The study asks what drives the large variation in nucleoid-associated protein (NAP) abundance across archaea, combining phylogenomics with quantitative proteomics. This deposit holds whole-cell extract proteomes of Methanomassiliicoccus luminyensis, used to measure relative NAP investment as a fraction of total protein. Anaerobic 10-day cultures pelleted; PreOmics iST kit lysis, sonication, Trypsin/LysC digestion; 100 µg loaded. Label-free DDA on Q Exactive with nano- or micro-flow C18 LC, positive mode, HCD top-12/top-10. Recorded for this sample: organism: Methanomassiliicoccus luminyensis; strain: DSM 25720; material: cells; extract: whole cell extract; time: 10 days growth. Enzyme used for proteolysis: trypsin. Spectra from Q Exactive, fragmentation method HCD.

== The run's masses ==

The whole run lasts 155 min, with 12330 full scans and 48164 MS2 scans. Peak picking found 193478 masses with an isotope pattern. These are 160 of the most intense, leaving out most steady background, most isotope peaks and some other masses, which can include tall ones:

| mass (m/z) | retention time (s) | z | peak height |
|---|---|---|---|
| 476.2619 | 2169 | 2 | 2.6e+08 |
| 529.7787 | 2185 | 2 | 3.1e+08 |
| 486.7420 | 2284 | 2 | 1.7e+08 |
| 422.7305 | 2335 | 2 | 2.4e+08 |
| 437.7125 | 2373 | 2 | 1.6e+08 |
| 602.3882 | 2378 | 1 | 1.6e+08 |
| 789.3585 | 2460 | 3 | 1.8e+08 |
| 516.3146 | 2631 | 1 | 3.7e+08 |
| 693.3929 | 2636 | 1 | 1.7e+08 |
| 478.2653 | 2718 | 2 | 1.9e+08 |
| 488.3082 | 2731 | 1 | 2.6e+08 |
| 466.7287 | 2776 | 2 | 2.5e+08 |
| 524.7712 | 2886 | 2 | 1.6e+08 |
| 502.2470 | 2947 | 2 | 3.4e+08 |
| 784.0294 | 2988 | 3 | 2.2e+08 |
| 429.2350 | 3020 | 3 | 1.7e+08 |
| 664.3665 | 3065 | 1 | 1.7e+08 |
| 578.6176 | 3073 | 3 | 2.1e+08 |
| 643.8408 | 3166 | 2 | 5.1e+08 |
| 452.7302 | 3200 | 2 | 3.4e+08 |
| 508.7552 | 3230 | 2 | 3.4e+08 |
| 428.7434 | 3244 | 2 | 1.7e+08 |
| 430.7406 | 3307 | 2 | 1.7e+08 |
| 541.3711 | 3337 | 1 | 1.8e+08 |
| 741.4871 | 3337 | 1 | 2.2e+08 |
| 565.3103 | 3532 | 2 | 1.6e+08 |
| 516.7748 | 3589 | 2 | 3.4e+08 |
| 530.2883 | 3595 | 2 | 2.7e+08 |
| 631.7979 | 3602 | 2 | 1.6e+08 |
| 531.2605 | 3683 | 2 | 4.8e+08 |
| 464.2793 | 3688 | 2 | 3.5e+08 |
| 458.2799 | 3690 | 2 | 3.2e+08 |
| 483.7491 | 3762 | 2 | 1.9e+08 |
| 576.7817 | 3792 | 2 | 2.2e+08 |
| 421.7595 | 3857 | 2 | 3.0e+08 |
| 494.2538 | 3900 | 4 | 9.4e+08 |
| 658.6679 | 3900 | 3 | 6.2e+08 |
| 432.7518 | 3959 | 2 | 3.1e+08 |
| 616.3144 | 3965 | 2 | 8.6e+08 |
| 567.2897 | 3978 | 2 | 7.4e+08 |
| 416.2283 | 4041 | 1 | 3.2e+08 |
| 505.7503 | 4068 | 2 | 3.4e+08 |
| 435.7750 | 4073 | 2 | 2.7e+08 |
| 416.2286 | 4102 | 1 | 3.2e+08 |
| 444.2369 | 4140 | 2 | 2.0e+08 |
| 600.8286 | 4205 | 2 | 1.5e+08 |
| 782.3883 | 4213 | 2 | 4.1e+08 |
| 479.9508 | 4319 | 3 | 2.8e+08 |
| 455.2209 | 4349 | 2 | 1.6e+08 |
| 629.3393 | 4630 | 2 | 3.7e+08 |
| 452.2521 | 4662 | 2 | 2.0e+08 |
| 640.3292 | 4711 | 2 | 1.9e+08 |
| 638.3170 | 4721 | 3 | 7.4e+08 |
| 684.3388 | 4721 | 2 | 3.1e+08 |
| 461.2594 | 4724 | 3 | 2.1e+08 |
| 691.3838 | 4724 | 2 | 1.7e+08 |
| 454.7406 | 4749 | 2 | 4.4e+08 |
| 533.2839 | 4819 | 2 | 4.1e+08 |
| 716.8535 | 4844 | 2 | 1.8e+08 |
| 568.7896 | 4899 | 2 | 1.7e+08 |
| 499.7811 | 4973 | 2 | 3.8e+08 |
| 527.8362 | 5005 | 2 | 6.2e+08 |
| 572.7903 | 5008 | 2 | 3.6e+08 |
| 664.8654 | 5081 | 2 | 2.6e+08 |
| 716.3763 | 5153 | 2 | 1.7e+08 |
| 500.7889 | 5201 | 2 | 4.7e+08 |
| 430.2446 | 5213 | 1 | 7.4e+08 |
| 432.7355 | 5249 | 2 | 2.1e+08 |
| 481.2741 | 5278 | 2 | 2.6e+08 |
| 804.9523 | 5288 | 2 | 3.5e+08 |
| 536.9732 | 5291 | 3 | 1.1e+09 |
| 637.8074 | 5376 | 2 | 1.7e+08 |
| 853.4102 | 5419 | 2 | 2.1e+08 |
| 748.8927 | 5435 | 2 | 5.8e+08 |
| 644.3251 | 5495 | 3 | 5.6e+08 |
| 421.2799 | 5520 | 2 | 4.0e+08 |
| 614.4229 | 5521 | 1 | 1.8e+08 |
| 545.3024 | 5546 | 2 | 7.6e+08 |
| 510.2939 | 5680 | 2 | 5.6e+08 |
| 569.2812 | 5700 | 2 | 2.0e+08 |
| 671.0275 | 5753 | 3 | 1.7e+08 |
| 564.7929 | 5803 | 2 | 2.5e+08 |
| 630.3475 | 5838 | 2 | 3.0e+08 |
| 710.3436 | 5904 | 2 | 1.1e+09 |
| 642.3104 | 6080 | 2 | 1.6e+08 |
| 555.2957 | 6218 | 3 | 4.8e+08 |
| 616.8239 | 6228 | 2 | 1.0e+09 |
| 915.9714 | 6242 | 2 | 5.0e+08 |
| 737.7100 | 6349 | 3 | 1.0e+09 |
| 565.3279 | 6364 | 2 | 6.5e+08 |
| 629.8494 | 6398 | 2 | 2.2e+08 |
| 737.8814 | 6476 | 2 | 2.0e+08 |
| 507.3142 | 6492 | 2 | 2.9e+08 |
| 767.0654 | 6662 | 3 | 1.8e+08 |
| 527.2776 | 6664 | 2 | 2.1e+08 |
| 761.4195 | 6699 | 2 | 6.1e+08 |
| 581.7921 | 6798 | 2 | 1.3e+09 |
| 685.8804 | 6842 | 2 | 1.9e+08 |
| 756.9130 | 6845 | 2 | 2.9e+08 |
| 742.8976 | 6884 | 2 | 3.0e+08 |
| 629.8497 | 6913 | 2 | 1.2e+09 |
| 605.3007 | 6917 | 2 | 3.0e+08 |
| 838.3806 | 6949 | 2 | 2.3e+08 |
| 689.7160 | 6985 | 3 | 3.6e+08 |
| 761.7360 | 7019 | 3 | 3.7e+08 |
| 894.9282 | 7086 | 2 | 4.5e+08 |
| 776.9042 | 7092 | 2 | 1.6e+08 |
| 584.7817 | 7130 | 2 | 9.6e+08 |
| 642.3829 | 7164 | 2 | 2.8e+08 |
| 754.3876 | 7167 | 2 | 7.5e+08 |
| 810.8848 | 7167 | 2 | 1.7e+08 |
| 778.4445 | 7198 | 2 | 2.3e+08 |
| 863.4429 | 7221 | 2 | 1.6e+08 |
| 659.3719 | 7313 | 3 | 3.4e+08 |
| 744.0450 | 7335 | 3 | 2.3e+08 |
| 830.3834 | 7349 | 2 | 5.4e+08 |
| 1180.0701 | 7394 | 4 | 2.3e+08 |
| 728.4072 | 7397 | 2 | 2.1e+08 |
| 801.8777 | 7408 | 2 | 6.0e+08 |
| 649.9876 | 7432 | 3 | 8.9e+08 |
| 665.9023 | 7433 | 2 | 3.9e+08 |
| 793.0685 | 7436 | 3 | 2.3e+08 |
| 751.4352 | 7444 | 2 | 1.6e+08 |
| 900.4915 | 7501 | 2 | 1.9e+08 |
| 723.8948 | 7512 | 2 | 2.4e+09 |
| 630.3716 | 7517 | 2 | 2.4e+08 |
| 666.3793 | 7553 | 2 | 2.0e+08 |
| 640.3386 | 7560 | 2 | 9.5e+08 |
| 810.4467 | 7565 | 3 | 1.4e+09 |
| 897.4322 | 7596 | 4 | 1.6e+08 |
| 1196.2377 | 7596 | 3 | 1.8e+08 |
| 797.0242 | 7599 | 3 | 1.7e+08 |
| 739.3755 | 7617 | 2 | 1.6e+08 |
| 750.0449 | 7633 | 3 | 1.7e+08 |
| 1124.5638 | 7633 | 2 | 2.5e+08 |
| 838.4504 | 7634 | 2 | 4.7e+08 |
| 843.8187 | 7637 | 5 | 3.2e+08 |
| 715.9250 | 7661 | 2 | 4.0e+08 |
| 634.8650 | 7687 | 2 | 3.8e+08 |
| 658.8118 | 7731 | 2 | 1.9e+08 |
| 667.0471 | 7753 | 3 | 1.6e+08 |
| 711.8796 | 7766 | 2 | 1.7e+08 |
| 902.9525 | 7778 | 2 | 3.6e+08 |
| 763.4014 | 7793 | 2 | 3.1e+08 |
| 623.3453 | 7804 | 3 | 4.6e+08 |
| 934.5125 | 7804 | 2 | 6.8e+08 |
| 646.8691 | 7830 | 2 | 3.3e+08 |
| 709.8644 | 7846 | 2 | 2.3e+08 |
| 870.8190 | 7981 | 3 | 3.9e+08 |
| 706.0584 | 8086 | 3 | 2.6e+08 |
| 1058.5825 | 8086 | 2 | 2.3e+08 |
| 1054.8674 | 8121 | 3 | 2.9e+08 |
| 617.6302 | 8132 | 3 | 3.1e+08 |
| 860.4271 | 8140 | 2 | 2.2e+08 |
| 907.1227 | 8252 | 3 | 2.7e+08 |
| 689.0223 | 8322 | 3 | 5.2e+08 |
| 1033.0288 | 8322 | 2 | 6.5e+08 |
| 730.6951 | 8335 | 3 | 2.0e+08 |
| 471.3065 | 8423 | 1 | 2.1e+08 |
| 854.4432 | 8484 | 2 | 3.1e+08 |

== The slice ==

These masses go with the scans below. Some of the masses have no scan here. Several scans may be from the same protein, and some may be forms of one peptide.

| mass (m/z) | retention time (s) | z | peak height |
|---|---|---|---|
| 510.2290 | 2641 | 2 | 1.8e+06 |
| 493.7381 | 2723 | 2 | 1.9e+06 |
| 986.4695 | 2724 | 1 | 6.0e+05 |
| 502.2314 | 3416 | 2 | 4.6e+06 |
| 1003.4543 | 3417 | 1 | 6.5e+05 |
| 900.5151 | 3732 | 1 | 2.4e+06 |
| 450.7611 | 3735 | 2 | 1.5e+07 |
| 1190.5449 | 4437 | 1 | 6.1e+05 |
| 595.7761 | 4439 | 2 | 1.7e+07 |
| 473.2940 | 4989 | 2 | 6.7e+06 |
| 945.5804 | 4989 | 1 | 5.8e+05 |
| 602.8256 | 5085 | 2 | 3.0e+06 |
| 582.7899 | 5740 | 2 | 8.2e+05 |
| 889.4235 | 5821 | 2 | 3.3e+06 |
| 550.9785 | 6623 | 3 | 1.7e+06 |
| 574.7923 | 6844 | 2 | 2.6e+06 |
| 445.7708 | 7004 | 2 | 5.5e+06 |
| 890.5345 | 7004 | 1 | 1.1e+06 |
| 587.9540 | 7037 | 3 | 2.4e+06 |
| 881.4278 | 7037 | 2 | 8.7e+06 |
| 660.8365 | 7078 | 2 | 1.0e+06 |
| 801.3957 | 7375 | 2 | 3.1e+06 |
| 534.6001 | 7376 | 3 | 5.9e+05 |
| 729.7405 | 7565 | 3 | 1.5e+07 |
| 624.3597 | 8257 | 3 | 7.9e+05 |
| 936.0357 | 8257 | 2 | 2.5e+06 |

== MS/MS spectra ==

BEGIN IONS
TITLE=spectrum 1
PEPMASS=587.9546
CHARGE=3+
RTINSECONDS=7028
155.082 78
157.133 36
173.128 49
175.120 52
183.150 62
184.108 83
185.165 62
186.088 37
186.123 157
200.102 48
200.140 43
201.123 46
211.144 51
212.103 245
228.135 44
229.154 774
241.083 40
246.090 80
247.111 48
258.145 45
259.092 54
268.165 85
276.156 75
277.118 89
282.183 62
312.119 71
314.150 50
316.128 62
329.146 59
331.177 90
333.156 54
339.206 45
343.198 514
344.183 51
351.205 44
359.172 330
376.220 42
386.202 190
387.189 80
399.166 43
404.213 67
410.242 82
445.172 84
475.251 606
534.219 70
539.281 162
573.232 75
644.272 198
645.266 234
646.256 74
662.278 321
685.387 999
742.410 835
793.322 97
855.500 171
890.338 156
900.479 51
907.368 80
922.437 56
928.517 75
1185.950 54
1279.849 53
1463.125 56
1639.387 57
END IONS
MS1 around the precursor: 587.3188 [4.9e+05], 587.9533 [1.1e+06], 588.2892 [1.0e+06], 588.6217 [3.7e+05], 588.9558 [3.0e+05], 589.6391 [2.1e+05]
Proposed sequence: QGFEEAMNLGPLAQEK (confidence 0.99)
From: Elongation factor 2 (fusA, A0A8J8TED6, Candidatus Methanomassiliicoccus)
Annotation:
ion	m/z
y(6)	685.39
y(7)	742.41
y(4)	475.25
y(6)++	343.20
b(6)	662.28
b(6)-H2O	644.27
y(3)-H2O	386.20
y(8)	855.50
int PLAQE	539.28
b(8)-NH3	890.34
b(7)	793.32
int FE	277.12
int LGP	268.17
b(4)-NH3	445.17
int PLAQ	410.24
y(3)-NH3	387.19
int MN	246.09
b(8)	907.37
int GP	155.08
y(2)	276.16
b(5)-H2O	573.23
y(3)	404.21
int PL-CO	183.15
b(3)-NH3	316.13
int PLA	282.18
int AQE	329.15
int EE	259.09
b(3)	333.16
int PL	211.14
int AQ	200.10
y(2)-H2O	258.15
int GPLA	339.21
int NL	228.14
int NL-CO	200.14
int EE-H2O	241.08
b(2)	186.09

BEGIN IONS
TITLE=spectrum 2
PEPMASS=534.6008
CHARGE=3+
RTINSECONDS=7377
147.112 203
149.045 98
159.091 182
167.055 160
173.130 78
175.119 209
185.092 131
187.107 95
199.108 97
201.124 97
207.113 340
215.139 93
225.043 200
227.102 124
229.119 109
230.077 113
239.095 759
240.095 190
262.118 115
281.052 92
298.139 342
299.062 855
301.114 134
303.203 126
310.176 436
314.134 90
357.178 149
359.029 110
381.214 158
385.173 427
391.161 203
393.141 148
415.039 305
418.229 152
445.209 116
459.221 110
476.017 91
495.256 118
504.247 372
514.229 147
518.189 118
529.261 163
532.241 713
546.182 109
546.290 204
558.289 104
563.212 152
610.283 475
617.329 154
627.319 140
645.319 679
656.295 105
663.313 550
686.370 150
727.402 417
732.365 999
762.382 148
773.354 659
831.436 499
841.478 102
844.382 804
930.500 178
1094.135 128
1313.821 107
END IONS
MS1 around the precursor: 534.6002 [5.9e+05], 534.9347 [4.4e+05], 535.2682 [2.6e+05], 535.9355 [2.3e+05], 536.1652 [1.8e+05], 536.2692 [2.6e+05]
Proposed sequence: SPEAFILAYDNAYK (confidence 0.99)
From: Methanol:corrinoid methyltransferase (MMINT_05920, R9T8H8, Methanomassiliicoccus intestinalis)
Annotation:
ion	m/z
y(7)	844.38
b(5)	532.24
b(6)	645.32
y(6)	773.35
y(5)	610.28
y(2)	310.18
b(4)	385.17
a(5)	504.25
int PEA	298.14
y(1)	147.11
y(3)	381.21
a(6)	617.33
a(4)	357.18
int YDN	393.14
b(5)-H2O	514.23
b(6)-H2O	627.32
int DNA	301.11
b(2)	185.09
y(4)	495.26
int PEAF	445.21
int PEAFI	558.29
b(3)	314.13

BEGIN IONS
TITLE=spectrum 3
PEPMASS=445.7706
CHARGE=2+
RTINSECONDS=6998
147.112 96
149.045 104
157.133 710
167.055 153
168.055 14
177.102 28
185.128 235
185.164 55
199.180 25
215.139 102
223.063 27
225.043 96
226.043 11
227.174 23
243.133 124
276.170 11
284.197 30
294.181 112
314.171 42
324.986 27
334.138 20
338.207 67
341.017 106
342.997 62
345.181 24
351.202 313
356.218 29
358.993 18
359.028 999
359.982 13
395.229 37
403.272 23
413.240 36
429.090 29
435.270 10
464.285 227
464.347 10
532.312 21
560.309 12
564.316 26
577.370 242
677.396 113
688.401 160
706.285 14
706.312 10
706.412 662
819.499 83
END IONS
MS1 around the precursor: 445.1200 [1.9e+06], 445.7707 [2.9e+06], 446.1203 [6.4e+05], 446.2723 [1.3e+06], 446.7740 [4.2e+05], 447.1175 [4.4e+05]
Proposed sequence: ALELLGFK (confidence 0.99)
From: Phosphoribosylformylglycinamidine synthase subunit PurS (purS, R9TBQ2, Methanomassiliicoccus intestinalis)
Annotation:
ion	m/z
a(2)	157.13
y(6)	706.41
y(3)	351.20
y(5)	577.37
b(2)	185.13
y(4)	464.29
y(6)-H2O	688.40
int LE	243.13
y(2)	294.18
int LE-CO	215.14
y(1)	147.11
y(7)	819.50
int LEL-H2O	338.21
b(3)	314.17
int ELLG	413.24
int LLG	284.20
int LEL	356.22
int LL-CO	199.18
int LL	227.17
y(2)-H2O	276.17

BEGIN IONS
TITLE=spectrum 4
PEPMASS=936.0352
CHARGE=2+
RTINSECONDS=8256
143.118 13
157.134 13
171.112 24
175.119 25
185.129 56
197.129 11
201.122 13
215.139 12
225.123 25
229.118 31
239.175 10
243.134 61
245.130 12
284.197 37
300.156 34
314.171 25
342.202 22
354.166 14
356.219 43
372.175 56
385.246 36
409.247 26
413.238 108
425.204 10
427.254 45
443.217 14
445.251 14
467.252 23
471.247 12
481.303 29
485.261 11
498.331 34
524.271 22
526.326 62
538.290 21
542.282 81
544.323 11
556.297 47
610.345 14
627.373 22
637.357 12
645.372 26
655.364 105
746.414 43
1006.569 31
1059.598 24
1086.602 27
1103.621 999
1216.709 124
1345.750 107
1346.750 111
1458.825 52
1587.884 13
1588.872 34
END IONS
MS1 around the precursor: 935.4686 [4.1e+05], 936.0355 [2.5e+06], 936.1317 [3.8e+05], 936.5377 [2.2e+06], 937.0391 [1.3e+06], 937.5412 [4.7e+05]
Proposed sequence: LAVELEIPFLTTVQAAR (confidence 0.99)
From: Carbamoyl phosphate synthase large chain (carB, R9T5I8, Methanomassiliicoccus intestinalis)
Annotation:
ion	m/z
y(10)	1103.62
y(11)	1216.71
y(12) isotope	1346.75
b(4)	413.24
y(12)	1345.75
b(6)	655.36
b(5)	526.33
int EL	243.13
int ELE	372.18
b(2)	185.13
y(13)	1458.83
y(7)	746.41
int LEI	356.22
b(3)	284.20
a(4)	385.25
int AVE	300.16
a(5)	498.33
int VE	229.12
y(9)	1006.57
y(10)-NH3	1086.60
y(6)	645.37
int EL-H2O	225.12
y(1)	175.12
int AV	171.11
a(6)	627.37
int VEL	342.20
int ELE-H2O	354.17
y(4)	445.25
int TV	201.12
y(14)	1587.88
int AV-CO	143.12
a(2)	157.13
b(6)-H2O	637.36
int LT	215.14
int VELE	471.25
int PF	245.13
int LT-H2O	197.13
y(5)	544.32
int ELEI	485.26

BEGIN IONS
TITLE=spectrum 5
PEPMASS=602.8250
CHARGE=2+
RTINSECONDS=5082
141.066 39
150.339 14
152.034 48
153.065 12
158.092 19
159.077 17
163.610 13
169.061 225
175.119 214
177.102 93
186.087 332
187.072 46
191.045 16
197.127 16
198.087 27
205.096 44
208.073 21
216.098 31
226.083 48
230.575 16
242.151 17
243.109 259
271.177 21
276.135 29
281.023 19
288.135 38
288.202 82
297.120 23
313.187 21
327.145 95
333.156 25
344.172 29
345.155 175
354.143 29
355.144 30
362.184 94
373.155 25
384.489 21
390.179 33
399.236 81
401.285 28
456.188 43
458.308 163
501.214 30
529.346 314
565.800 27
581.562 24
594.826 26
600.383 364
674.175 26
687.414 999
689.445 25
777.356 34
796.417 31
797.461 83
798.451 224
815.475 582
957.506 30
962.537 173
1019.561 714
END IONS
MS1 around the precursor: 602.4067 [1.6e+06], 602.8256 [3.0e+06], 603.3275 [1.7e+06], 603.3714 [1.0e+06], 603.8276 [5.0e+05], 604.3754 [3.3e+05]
Proposed sequence: GQGFQSAAGLIR (confidence 0.99)
From: Sec61beta family protein (MMINT_06015, U5Q547, Methanomassiliicoccus intestinalis)
Annotation:
ion	m/z
y(7)	687.41
y(10)	1019.56
y(8)	815.48
y(6)	600.38
b(2)	186.09
y(5)	529.35
b(3)	243.11
b(2)-NH3	169.06
y(8)-NH3	798.45
y(1)	175.12
y(9)	962.54
y(4)	458.31
a(4)	362.18
int GF-CO	177.10
y(8)-H2O	797.46
y(2)	288.20
y(8)-H2O++	399.24
b(3)-NH3	226.08
int GF	205.10
int SA-H2O	141.07
b(4)	390.18
int QS	216.10
b(5)-NH3	501.21
int FQ	276.14
y(3)	401.29
y(11)-NH3++	565.80
int QS-H2O	198.09
b(4)-NH3	373.16
int QGF	333.16
y(2)-NH3	271.18
int AAGL	313.19
a(2)	158.09
int SA	159.08
int AGL	242.15

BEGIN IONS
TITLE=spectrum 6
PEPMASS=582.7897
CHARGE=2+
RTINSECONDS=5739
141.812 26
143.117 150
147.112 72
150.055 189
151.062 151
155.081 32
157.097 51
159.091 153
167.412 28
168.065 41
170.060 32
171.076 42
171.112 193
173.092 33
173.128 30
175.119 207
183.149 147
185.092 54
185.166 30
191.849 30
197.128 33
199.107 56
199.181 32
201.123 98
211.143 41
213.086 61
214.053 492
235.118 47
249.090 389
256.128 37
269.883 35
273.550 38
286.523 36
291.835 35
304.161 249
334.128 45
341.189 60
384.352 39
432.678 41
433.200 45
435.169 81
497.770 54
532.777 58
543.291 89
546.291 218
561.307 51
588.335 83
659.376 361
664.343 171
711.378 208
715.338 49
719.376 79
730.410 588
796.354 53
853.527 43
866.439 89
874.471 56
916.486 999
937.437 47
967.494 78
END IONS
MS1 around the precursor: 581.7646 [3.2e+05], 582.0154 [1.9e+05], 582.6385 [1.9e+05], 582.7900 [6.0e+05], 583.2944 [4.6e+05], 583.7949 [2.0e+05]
Proposed sequence: TM(ox)WAILEER (confidence 0.99)
From: Uncharacterized protein (TVG0323462, Q97BY9, Thermoplasma volcanium)
Annotation:
ion	m/z
y(7)	916.49
y(6)	730.41
b(2)	249.09
y(5)	659.38
y(2)	304.16
y(4)	546.29
y(1)	175.12
immonium W	159.09
b(3)	435.17
b(2)-CH4SO	185.09
y(3)	433.20

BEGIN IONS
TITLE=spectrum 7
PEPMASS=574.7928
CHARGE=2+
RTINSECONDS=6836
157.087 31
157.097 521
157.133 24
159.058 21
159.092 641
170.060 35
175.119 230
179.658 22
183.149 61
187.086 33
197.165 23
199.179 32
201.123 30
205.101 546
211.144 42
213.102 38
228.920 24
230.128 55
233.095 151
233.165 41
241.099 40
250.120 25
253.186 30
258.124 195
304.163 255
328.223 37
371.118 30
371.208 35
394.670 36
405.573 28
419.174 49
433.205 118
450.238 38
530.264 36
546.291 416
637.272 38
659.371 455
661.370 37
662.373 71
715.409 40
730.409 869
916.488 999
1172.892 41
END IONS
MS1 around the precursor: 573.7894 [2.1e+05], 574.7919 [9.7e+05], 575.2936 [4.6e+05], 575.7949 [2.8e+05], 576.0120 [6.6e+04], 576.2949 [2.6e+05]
Against scan 6, the neutral mass is about 15.99 Da lighter. The peaks in common include scan 6's y(1), y(2), y(3), y(4), y(5), y(6) and y(7). Shifted by that mass: scan 6's b(2) to 233.10, b(3) to 419.17.
Proposed sequence: TMWAILEER (confidence 0.99)
From: Uncharacterized protein (TVG0323462, Q97BY9, Thermoplasma volcanium)
Annotation:
ion	m/z
y(7)	916.49
y(6)	730.41
immonium W	159.09
a(2)	205.10
y(5)	659.37
y(4)	546.29
y(2)	304.16
y(1)	175.12
int WA	258.12
b(2)	233.10
y(3)	433.21
int WA-CO	230.13
b(3)	419.17
y(7)-NH3++	450.24
int WAI	371.21

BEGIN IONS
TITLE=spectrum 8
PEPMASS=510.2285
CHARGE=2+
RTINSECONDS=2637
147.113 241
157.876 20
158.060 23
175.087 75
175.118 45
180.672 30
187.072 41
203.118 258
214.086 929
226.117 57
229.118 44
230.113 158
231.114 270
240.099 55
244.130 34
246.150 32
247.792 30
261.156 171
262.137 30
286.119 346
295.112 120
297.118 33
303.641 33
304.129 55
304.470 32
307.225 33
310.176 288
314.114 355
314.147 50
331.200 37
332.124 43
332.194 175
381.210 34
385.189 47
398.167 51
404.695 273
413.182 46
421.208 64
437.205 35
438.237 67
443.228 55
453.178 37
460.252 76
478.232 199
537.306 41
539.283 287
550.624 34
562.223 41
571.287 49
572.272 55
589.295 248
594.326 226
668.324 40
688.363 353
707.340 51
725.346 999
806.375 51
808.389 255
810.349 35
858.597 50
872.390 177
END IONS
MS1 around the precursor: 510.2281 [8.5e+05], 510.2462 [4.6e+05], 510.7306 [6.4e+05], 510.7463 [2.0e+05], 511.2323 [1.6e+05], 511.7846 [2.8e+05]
Proposed sequence: FM(ox)GETQYK (confidence 0.99)
From: A-type ATP synthase subunit C (atpC, R9T6Y3, Methanomassiliicoccus intestinalis)
Annotation:
ion	m/z
y(6)	725.35
y(2)	310.18
y(4)	539.28
b(2)-CH4SO	231.11
y(7)-CH4SO	808.39
y(1)	147.11
p-CH4SO++	478.23
y(7)	872.39
b(2)	295.11
y(3)	438.24
y(3)-NH3	421.21
y(6)-H2O	707.34
y(5)	668.32

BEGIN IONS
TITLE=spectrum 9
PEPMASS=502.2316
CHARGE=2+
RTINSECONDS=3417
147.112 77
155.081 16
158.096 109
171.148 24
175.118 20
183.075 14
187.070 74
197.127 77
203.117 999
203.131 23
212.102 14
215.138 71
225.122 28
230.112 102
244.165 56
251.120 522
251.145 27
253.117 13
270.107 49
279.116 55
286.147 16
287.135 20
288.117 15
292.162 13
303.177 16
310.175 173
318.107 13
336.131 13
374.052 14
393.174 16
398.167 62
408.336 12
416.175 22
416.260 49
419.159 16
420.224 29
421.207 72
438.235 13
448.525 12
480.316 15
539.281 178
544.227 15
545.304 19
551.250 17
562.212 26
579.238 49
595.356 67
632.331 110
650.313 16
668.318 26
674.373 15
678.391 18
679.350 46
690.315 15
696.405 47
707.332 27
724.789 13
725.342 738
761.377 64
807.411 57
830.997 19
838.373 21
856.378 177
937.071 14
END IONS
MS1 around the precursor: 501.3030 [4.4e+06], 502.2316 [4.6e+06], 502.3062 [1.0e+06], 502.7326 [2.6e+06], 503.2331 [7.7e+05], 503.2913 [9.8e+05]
Relative to scan 8, the neutral mass is about 15.99 Da lighter. The peaks in common include scan 8's y(1), y(2), y(3), y(4), y(5) and y(6). Shifted by that mass: scan 8's b(2) to 279.12, y(7) to 856.38.
Proposed sequence: FMGETQYK (confidence 0.99)
From: A-type ATP synthase subunit C (atpC, R9T6Y3, Methanomassiliicoccus intestinalis)
Annotation:
ion	m/z
y(6)	725.34
a(2)	251.12
y(4)	539.28
y(7)	856.38
y(2)	310.18
int TQ	230.11
y(1)	147.11
int GE	187.07
y(3)-NH3	421.21
b(2)	279.12
int GET-H2O	270.11
y(3)-H2O	420.22
y(6)-H2O	707.33
y(5)	668.32
int GETQ	416.18
y(7)-H2O	838.37
int TQY	393.17
int MGET	419.16
y(5)-H2O	650.31
int GET	288.12
int TQ-H2O	212.10
b(3)	336.13
y(3)	438.24
y(2)-H2O	292.16

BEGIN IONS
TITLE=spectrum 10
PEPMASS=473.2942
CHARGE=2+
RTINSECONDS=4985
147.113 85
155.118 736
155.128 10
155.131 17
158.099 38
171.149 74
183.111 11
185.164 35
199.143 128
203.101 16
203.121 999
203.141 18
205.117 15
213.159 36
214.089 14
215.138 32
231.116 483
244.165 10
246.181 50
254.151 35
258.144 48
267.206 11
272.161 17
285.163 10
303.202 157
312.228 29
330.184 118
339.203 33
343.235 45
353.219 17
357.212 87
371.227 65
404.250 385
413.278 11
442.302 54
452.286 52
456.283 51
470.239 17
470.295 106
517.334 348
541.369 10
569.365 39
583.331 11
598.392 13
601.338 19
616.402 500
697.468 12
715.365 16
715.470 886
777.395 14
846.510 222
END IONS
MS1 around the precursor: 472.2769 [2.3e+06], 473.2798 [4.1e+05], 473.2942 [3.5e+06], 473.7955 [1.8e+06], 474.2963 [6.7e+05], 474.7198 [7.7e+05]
Proposed sequence: VMVVITGVK (confidence 0.99)
From: Cell division protein FtsZ (ftsZ, R9T8K3, Methanomassiliicoccus intestinalis)
Annotation:
ion	m/z
a(2)	203.12
y(7)	715.47
y(6)	616.40
b(2)	231.12
y(4)	404.25
y(5)	517.33
y(8)	846.51
y(3)	303.20
int VV	199.14
b(3)	330.18
y(1)	147.11
int VV-CO	171.15
int VITG	371.23
y(2)	246.18
int TGV	258.14
int VI	213.16
int ITG-H2O	254.15
int VI-CO	185.16
int IT	215.14
int VVI	312.23
int ITG	272.16
y(6)-H2O	598.39
int VVIT	413.28

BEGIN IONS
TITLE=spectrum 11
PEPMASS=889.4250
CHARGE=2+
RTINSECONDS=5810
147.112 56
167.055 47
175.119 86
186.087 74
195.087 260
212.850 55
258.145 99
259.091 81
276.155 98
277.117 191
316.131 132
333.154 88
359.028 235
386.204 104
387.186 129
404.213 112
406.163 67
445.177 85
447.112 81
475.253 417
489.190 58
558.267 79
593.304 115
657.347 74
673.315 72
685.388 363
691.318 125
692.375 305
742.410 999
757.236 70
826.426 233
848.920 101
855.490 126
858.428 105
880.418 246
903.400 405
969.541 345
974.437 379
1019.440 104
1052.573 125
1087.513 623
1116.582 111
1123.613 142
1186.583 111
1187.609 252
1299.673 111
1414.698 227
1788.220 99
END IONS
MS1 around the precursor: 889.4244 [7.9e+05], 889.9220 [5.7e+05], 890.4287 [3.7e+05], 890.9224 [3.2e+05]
Relative to scan 1, the neutral mass is about 15.99 Da heavier. Shared peaks include that scan's b(2), b(3), y(2), y(3), y(4), y(6), y(7) and y(8).
Proposed sequence: QGFEEAM(ox)NLGPLAQEK (confidence 0.99)
From: Elongation factor 2 (fusA, A0A8J8TED6, Candidatus Methanomassiliicoccus)
Annotation:
ion	m/z
y(7)	742.41
y(4)	475.25
y(6)	685.39
y(9)	969.54
y(11)	1187.61
p-H2O++	880.42
int FE	277.12
y(11)-CH4SO	1123.61
b(3)-NH3	316.13
y(3)-NH3	387.19
y(8)	855.49
y(10)-CH4SO	1052.57
y(3)	404.21
y(10)	1116.58
y(3)-H2O	386.20
y(2)-H2O	258.15
y(2)	276.16
b(3)	333.15
b(4)-NH3	445.18
int EE	259.09
b(2)	186.09
int FEE	406.16
y(1)	147.11

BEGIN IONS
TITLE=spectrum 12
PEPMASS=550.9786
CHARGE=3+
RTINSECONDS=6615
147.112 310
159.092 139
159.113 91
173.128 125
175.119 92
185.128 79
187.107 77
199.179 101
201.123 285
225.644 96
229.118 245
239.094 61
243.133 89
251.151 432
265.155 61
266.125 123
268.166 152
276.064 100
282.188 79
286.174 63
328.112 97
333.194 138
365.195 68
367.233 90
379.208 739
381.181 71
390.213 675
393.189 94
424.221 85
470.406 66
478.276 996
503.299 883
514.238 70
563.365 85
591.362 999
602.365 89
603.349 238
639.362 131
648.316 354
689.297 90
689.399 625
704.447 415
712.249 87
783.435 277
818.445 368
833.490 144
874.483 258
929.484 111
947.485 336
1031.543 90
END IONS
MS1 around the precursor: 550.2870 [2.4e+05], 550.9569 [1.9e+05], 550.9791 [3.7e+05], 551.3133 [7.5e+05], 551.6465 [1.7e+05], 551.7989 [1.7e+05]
Proposed sequence: IHQVLIEESVLGWK (confidence 0.99)
From: Carbamoyl phosphate synthase large chain (carB, R9T5I8, Methanomassiliicoccus intestinalis)
Annotation:
ion	m/z
b(5)	591.36
b(4)	478.28
y(4)	503.30
b(3)	379.21
y(3)	390.21
y(6)	689.40
b(2)	251.15
b(6)	704.45
y(7)	818.45
y(8)	947.49
y(1)	147.11
b(7)	833.49
immonium W	159.09
y(2)	333.19
int HQ	266.13
y(8)-H2O	929.48
int SV-CO	159.11
b(9)-H2O	1031.54
int IE	243.13
y(5)	602.37
a(5)	563.37
int SV	187.11
int HQV	365.20

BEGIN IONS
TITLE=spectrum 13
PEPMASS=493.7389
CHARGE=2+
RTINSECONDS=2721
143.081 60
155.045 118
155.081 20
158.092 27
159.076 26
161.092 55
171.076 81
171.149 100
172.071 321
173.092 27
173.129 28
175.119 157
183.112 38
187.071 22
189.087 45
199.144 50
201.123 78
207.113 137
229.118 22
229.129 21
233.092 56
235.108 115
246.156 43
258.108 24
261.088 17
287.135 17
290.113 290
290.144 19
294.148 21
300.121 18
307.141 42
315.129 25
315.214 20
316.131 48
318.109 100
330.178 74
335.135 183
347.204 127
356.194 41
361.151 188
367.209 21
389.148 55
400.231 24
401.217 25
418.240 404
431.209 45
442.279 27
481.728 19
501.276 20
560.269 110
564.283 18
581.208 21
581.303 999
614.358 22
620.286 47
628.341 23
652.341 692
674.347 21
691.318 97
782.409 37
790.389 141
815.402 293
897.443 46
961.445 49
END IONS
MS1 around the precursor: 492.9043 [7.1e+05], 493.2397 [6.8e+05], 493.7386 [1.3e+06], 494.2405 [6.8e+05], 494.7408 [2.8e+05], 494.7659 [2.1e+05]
Proposed sequence: GNYAYATAR (confidence 0.99)
From: A-type ATP synthase subunit C (atpC, R9T6Y3, Methanomassiliicoccus intestinalis)
Annotation:
ion	m/z
y(5)	581.30
y(6)	652.34
y(4)	418.24
b(2)	172.07
y(7)	815.40
b(3)	335.14
y(1)	175.12
int YA-CO	207.11
y(3)	347.20
b(2)-NH3	155.05
int YA	235.11
b(3)-NH3	318.11
y(3)-NH3	330.18
b(4)-NH3	389.15
y(2)	246.16
a(3)	307.14
y(1)-NH3	158.09
int AT	173.09
y(4)-NH3	401.22
y(4)-H2O	400.23
y(2)-NH3	229.13
int AT-H2O	155.08
y(5)-NH3	564.28

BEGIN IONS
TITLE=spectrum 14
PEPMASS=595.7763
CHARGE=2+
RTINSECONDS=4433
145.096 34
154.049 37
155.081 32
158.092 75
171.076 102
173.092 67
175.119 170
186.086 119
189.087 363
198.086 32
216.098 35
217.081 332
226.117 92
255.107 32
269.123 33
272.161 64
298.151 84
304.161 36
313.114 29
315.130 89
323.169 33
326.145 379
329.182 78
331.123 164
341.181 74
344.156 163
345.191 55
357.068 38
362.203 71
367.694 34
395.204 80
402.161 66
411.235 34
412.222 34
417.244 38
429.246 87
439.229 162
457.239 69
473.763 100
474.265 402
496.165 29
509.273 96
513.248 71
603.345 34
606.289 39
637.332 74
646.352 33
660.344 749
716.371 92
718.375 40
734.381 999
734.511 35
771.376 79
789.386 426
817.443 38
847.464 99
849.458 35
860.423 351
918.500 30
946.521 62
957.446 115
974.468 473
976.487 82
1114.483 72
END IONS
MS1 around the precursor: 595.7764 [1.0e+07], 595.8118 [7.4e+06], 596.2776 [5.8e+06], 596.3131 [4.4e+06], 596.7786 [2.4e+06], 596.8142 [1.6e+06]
Proposed sequence: SENAEWGLER (confidence 0.99)
From: Cell division protein FtsZ (ftsZ, R9T8K3, Methanomassiliicoccus intestinalis)
Annotation:
ion	m/z
y(5)	660.34
y(8)	974.47
y(6)	789.39
y(4)	474.27
a(2)	189.09
y(7)	860.42
b(2)	217.08
y(1)	175.12
b(3)	331.12
int NA	186.09
y(8)-NH3	957.45
int ENA	315.13
y(6)-H2O	771.38
y(1)-NH3	158.09
y(4)-NH3	457.24
b(4)	402.16
y(3)	417.24
y(2)	304.16
b(3)-H2O	313.11

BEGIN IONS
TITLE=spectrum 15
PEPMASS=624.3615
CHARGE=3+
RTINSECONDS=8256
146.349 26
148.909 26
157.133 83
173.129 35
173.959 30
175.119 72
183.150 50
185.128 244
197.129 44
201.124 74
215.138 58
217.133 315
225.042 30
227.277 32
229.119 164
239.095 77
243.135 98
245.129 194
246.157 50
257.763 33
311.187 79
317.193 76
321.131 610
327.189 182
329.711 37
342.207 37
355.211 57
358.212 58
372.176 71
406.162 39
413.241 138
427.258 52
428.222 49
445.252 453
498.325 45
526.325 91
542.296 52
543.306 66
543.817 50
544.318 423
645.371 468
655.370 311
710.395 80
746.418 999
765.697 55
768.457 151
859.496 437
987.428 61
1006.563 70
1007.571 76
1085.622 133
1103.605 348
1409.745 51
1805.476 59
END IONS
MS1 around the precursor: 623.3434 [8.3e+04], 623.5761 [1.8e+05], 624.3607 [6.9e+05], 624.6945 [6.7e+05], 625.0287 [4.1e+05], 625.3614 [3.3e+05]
Same neutral mass as scan 4, in a different charge state and at about the same time. Recurring here: that scan's b(6), y(1), y(4), y(5), y(6), y(7), y(9) and y(10).
Proposed sequence: LAVELEIPFLTTVQAAR (confidence 0.99)
From: Carbamoyl phosphate synthase large chain (carB, R9T5I8, Methanomassiliicoccus intestinalis)
Annotation:
ion	m/z
y(7)	746.42
y(6)	645.37
y(4)	445.25
y(8)	859.50
y(5)	544.32
y(10)	1103.61
int PF-CO	217.13
b(6)	655.37
b(2)	185.13
int PF	245.13
int VE	229.12
b(7)	768.46
b(4)	413.24
y(10)-H2O	1085.62
int EL	243.14
b(5)	526.33
a(2)	157.13
y(3)	317.19
y(9) isotope	1007.57
int TV	201.12
y(1)	175.12
int ELE	372.18
y(9)	1006.56
y(10)-H2O++	543.31
int LT	215.14
int IPF	358.21
y(2)	246.16
y(4)-NH3	428.22
int LT-H2O	197.13
int TV-CO	173.13

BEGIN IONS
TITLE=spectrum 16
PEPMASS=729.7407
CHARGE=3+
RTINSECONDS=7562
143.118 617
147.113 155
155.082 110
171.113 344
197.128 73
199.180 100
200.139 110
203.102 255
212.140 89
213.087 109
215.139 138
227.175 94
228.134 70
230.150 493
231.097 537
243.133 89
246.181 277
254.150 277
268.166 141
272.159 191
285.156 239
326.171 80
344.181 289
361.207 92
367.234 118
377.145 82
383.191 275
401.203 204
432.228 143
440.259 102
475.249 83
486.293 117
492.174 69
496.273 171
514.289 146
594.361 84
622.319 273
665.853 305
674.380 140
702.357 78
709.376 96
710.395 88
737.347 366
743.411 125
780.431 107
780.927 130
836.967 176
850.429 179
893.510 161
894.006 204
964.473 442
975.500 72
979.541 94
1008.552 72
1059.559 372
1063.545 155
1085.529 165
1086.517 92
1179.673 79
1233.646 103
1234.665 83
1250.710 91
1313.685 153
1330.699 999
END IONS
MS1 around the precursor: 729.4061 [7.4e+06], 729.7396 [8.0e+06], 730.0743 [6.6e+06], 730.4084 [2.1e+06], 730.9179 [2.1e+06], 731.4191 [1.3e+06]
Proposed sequence: GITELITKPGLVNLDFNDVK isolated at M+1 (confidence 0.99)
From: Cell division protein FtsZ (ftsZ, R9T8K3, Methanomassiliicoccus intestinalis)
Annotation:
ion	m/z
y(12)	1330.70
a(2)	143.12
int TE	231.10
int TK	230.15
y(8)	964.47
y(6)	737.35
b(2)	171.11
y(12)++	665.85
y(3)-NH3	344.18
y(2)	246.18
b(3)-H2O	254.15
b(4)-H2O	383.19
y(5)	622.32
int TE-CO	203.10
b(4)	401.20
y(16)++ isotope	894.01
b(3)	272.16
y(7)	850.43
y(15)++	836.97
b(5)-H2O	496.27
y(16)++	893.51
y(9)	1063.55
y(1)	147.11
b(5)	514.29
int PGL	268.17
int IT	215.14
y(14)++ isotope	780.93
int PGLV	367.23
a(5)	486.29
int PG	155.08
int NL-CO	200.14
int TE-H2O	213.09
y(14)++	780.43
y(11)	1233.65
int LI-CO	199.18
int LI	227.18
y(3)	361.21
int TK-H2O	212.14
int EL	243.13
y(19)+++	710.40
int PGLVNL	594.36
y(4)	475.25
int DFN	377.15
int IT-H2O	197.13
y(18)++	1008.55
int NL	228.13
int DFND	492.17

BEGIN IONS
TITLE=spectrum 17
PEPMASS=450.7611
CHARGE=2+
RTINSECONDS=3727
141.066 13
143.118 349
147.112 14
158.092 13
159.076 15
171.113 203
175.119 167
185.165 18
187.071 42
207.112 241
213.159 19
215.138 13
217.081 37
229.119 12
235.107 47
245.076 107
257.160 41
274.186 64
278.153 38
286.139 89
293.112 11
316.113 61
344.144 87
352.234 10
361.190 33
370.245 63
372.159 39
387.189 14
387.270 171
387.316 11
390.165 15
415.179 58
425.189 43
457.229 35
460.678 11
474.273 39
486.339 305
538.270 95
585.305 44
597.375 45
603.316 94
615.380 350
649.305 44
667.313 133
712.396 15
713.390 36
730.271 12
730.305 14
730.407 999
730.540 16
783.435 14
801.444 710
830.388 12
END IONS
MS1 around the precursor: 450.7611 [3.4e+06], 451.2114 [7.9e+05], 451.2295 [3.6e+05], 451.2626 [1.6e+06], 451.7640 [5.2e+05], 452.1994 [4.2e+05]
Proposed sequence: VADEVLVR (confidence 0.99)
From: Cell division protein FtsZ (ftsZ, R9T8K3, Methanomassiliicoccus intestinalis)
Annotation:
ion	m/z
y(6)	730.41
y(7)	801.44
y(5)	615.38
a(2)	143.12
y(4)	486.34
b(2)	171.11
y(3)	387.27
y(1)	175.12
int DE	245.08
b(3)	286.14
int DEV	344.14
y(2)	274.19
y(3)-NH3	370.25
int ADE	316.11
b(4)	415.18
y(5)-H2O	597.38
int AD	187.07
y(2)-NH3	257.16
int DE-CO	217.08
int DEVL	457.23
int VL	213.16
int VL-CO	185.17
y(6)-H2O	712.40
int AD-CO	159.08
y(7)-H2O	783.44
a(4)	387.19
y(1)-NH3	158.09
int EV	229.12

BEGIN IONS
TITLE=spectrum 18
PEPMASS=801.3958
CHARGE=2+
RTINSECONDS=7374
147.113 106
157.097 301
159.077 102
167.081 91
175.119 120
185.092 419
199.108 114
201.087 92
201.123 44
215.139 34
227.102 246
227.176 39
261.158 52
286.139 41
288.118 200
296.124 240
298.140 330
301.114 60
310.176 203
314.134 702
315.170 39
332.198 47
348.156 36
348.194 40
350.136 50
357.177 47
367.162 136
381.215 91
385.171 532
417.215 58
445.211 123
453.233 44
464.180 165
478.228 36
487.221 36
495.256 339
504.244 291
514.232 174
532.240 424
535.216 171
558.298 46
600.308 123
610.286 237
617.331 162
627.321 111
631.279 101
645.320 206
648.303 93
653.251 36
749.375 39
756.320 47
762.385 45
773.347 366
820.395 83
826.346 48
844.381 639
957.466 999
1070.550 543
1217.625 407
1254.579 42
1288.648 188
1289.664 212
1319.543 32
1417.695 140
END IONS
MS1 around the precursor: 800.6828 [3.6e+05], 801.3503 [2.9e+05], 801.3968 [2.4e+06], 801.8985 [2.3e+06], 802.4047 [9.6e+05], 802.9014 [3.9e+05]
Same neutral mass as scan 2, in a different charge state and at about the same time. Recurring here: scan 2's b(6), y(1), y(2), y(3), y(4), y(5), y(6) and y(7).
Proposed sequence: SPEAFILAYDNAYK (confidence 0.99)
From: Methanol:corrinoid methyltransferase (MMINT_05920, R9T8H8, Methanomassiliicoccus intestinalis)
Annotation:
ion	m/z
y(8)	957.47
b(3)	314.13
y(7)	844.38
y(9)	1070.55
b(4)	385.17
b(5)	532.24
b(2)	185.09
y(10)	1217.63
y(6)	773.35
y(4)	495.26
int PEA	298.14
a(2)	157.10
a(5)	504.24
int PE	227.10
b(3)-H2O	296.12
y(5)	610.29
b(6)	645.32
y(2)	310.18
y(11)	1288.65
b(5)-H2O	514.23
int AYDN	464.18
a(6)	617.33
y(12)	1417.70
b(4)-H2O	367.16
int PEAF	445.21
y(10)-H2O++	600.31
int PE-CO	199.11
y(1)	147.11
int EA	201.09
b(2)-H2O	167.08
y(3)	381.22
int DNA	301.11
int FI	261.16
int AYD	350.14
a(4)	357.18
y(6)-NH3	756.32
int AFI	332.20
a(3)	286.14
int LAY	348.19
int IL	227.18
y(4)-NH3	478.23
int EAF	348.16

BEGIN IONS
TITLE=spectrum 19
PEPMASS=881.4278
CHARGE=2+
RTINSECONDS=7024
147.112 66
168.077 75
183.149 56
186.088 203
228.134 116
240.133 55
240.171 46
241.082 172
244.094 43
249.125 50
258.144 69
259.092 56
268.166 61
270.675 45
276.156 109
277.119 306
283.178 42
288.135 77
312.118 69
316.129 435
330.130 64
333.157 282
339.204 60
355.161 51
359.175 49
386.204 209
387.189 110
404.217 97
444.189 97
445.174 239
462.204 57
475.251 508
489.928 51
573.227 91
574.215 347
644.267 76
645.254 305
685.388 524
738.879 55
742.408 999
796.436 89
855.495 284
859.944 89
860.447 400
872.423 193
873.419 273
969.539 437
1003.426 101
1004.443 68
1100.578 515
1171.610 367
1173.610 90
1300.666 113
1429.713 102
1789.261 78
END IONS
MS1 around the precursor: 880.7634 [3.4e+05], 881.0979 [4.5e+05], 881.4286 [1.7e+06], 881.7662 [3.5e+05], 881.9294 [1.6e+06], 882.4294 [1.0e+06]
The same neutral mass as scan 1, in a different charge state and at about the same time. Recurring here: that scan's b(2), b(3), y(2), y(3), y(4), y(6), y(7) and y(8).
Proposed sequence: QGFEEAMNLGPLAQEK (confidence 0.99)
From: Elongation factor 2 (fusA, A0A8J8TED6, Candidatus Methanomassiliicoccus)
Annotation:
ion	m/z
y(7)	742.41
y(6)	685.39
y(10)	1100.58
y(4)	475.25
y(9)	969.54
b(3)-NH3	316.13
y(11)	1171.61
b(5)-NH3	574.22
int FE	277.12
b(6)-NH3	645.25
y(8)	855.50
b(3)	333.16
b(4)-NH3	445.17
y(3)-H2O	386.20
b(2)	186.09
p-H2O++	872.42
int EE-H2O	241.08
int NL	228.13
y(12)	1300.67
y(3)-NH3	387.19
y(2)	276.16
y(13)	1429.71
b(9)-NH3	1003.43
b(4)-H2O	444.19
y(3)	404.22
b(5)-H2O	573.23
b(6)-H2O	644.27
b(2)-H2O	168.08
y(2)-H2O	258.14
int EEA-H2O	312.12
y(1)	147.11
int EEA	330.13
int LGP	268.17
int GPLA	339.20
b(4)	462.20
int EE	259.09
int FE-CO	249.13
int MNL	359.18

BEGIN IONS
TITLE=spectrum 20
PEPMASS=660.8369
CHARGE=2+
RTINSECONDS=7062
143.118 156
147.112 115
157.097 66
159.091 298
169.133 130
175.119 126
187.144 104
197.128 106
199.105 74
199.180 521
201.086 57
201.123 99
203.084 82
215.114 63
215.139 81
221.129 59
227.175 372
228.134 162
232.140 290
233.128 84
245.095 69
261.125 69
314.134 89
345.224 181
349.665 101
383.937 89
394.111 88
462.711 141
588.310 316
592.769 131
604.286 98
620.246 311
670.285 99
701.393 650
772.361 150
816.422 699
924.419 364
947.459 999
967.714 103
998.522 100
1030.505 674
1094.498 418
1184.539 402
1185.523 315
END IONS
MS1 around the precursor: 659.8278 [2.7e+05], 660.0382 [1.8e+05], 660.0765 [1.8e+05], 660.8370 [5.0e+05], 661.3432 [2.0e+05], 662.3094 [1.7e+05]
Proposed sequence: LLM(ox)MDLNEIGR (confidence 0.98)
From: A-type ATP synthase subunit C (atpC, R9T6Y3, Methanomassiliicoccus intestinalis)
Annotation:
ion	m/z
y(8)	947.46
y(7)	816.42
y(6)	701.39
a(2)	199.18
y(9)	1094.50
b(2)	227.18
y(5)	588.31
y(2)	232.14
y(3)	345.22
int LN	228.13
y(1)	175.12
y(10)++	604.29
int M(ox)MD	394.11
int LM(ox)	261.13
y(2)-NH3	215.11

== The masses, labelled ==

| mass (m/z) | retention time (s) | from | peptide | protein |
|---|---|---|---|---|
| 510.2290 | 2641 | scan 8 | FM(ox)GETQYK | atpC |
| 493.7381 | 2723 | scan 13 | GNYAYATAR | atpC |
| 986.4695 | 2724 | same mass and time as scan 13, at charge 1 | GNYAYATAR | atpC |
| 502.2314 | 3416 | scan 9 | FMGETQYK | atpC |
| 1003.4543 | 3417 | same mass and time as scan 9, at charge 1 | FMGETQYK | atpC |
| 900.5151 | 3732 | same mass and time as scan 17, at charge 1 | VADEVLVR | ftsZ |
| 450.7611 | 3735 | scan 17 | VADEVLVR | ftsZ |
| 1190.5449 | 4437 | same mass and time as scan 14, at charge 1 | SENAEWGLER | ftsZ |
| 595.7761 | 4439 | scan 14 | SENAEWGLER | ftsZ |
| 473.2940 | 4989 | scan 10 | VMVVITGVK | ftsZ |
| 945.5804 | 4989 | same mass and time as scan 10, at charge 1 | VMVVITGVK | ftsZ |
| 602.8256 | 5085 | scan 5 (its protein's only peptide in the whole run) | GQGFQSAAGLIR | Sec61beta family protein (U5Q547) (rests on one peptide) |
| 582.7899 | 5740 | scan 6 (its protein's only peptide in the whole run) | TM(ox)WAILEER | Uncharacterized protein (Q97BY9) (rests on one peptide) |
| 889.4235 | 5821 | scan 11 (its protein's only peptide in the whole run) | QGFEEAM(ox)NLGPLAQEK | fusA (rests on one peptide) |
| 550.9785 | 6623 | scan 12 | IHQVLIEESVLGWK | carB |
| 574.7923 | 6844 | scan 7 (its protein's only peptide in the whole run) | TMWAILEER | Uncharacterized protein (Q97BY9) (rests on one peptide) |
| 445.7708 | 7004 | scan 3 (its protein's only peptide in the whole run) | ALELLGFK | purS (rests on one peptide) |
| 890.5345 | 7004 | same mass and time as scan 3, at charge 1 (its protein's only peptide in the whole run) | ALELLGFK | purS (rests on one peptide) |
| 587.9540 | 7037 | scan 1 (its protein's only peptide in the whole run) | QGFEEAMNLGPLAQEK | fusA (rests on one peptide) |
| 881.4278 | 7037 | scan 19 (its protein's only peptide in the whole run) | QGFEEAMNLGPLAQEK | fusA (rests on one peptide) |
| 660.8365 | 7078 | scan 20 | LLM(ox)MDLNEIGR | atpC |
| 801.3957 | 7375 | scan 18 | SPEAFILAYDNAYK | Methanol:corrinoid methyltransferase (R9T8H8) |
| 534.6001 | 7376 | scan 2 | SPEAFILAYDNAYK | Methanol:corrinoid methyltransferase (R9T8H8) |
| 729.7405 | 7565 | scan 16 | GITELITKPGLVNLDFNDVK isolated at M+1 | ftsZ |
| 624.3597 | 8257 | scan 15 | LAVELEIPFLTTVQAAR | carB |
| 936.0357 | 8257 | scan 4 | LAVELEIPFLTTVQAAR | carB |

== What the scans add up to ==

- Scans 4, 12 and 15: 2 peptides of Carbamoyl phosphate synthase large chain (carB, R9T5I8, Methanomassiliicoccus intestinalis). These scans cover residues 201-214 and 1026-1042 of its 1070 residues.
- Scans 8, 9, 13 and 20: 3 peptides of A-type ATP synthase subunit C (atpC, R9T6Y3, Methanomassiliicoccus intestinalis). These scans cover residues 10-18 and 35-53 of its 355 residues.
- Scans 10, 14, 16 and 17: 4 peptides of Cell division protein FtsZ (ftsZ, R9T8K3, Methanomassiliicoccus intestinalis). These scans cover residues 180-189, 220-227, 231-250 and 344-352 of its 375 residues.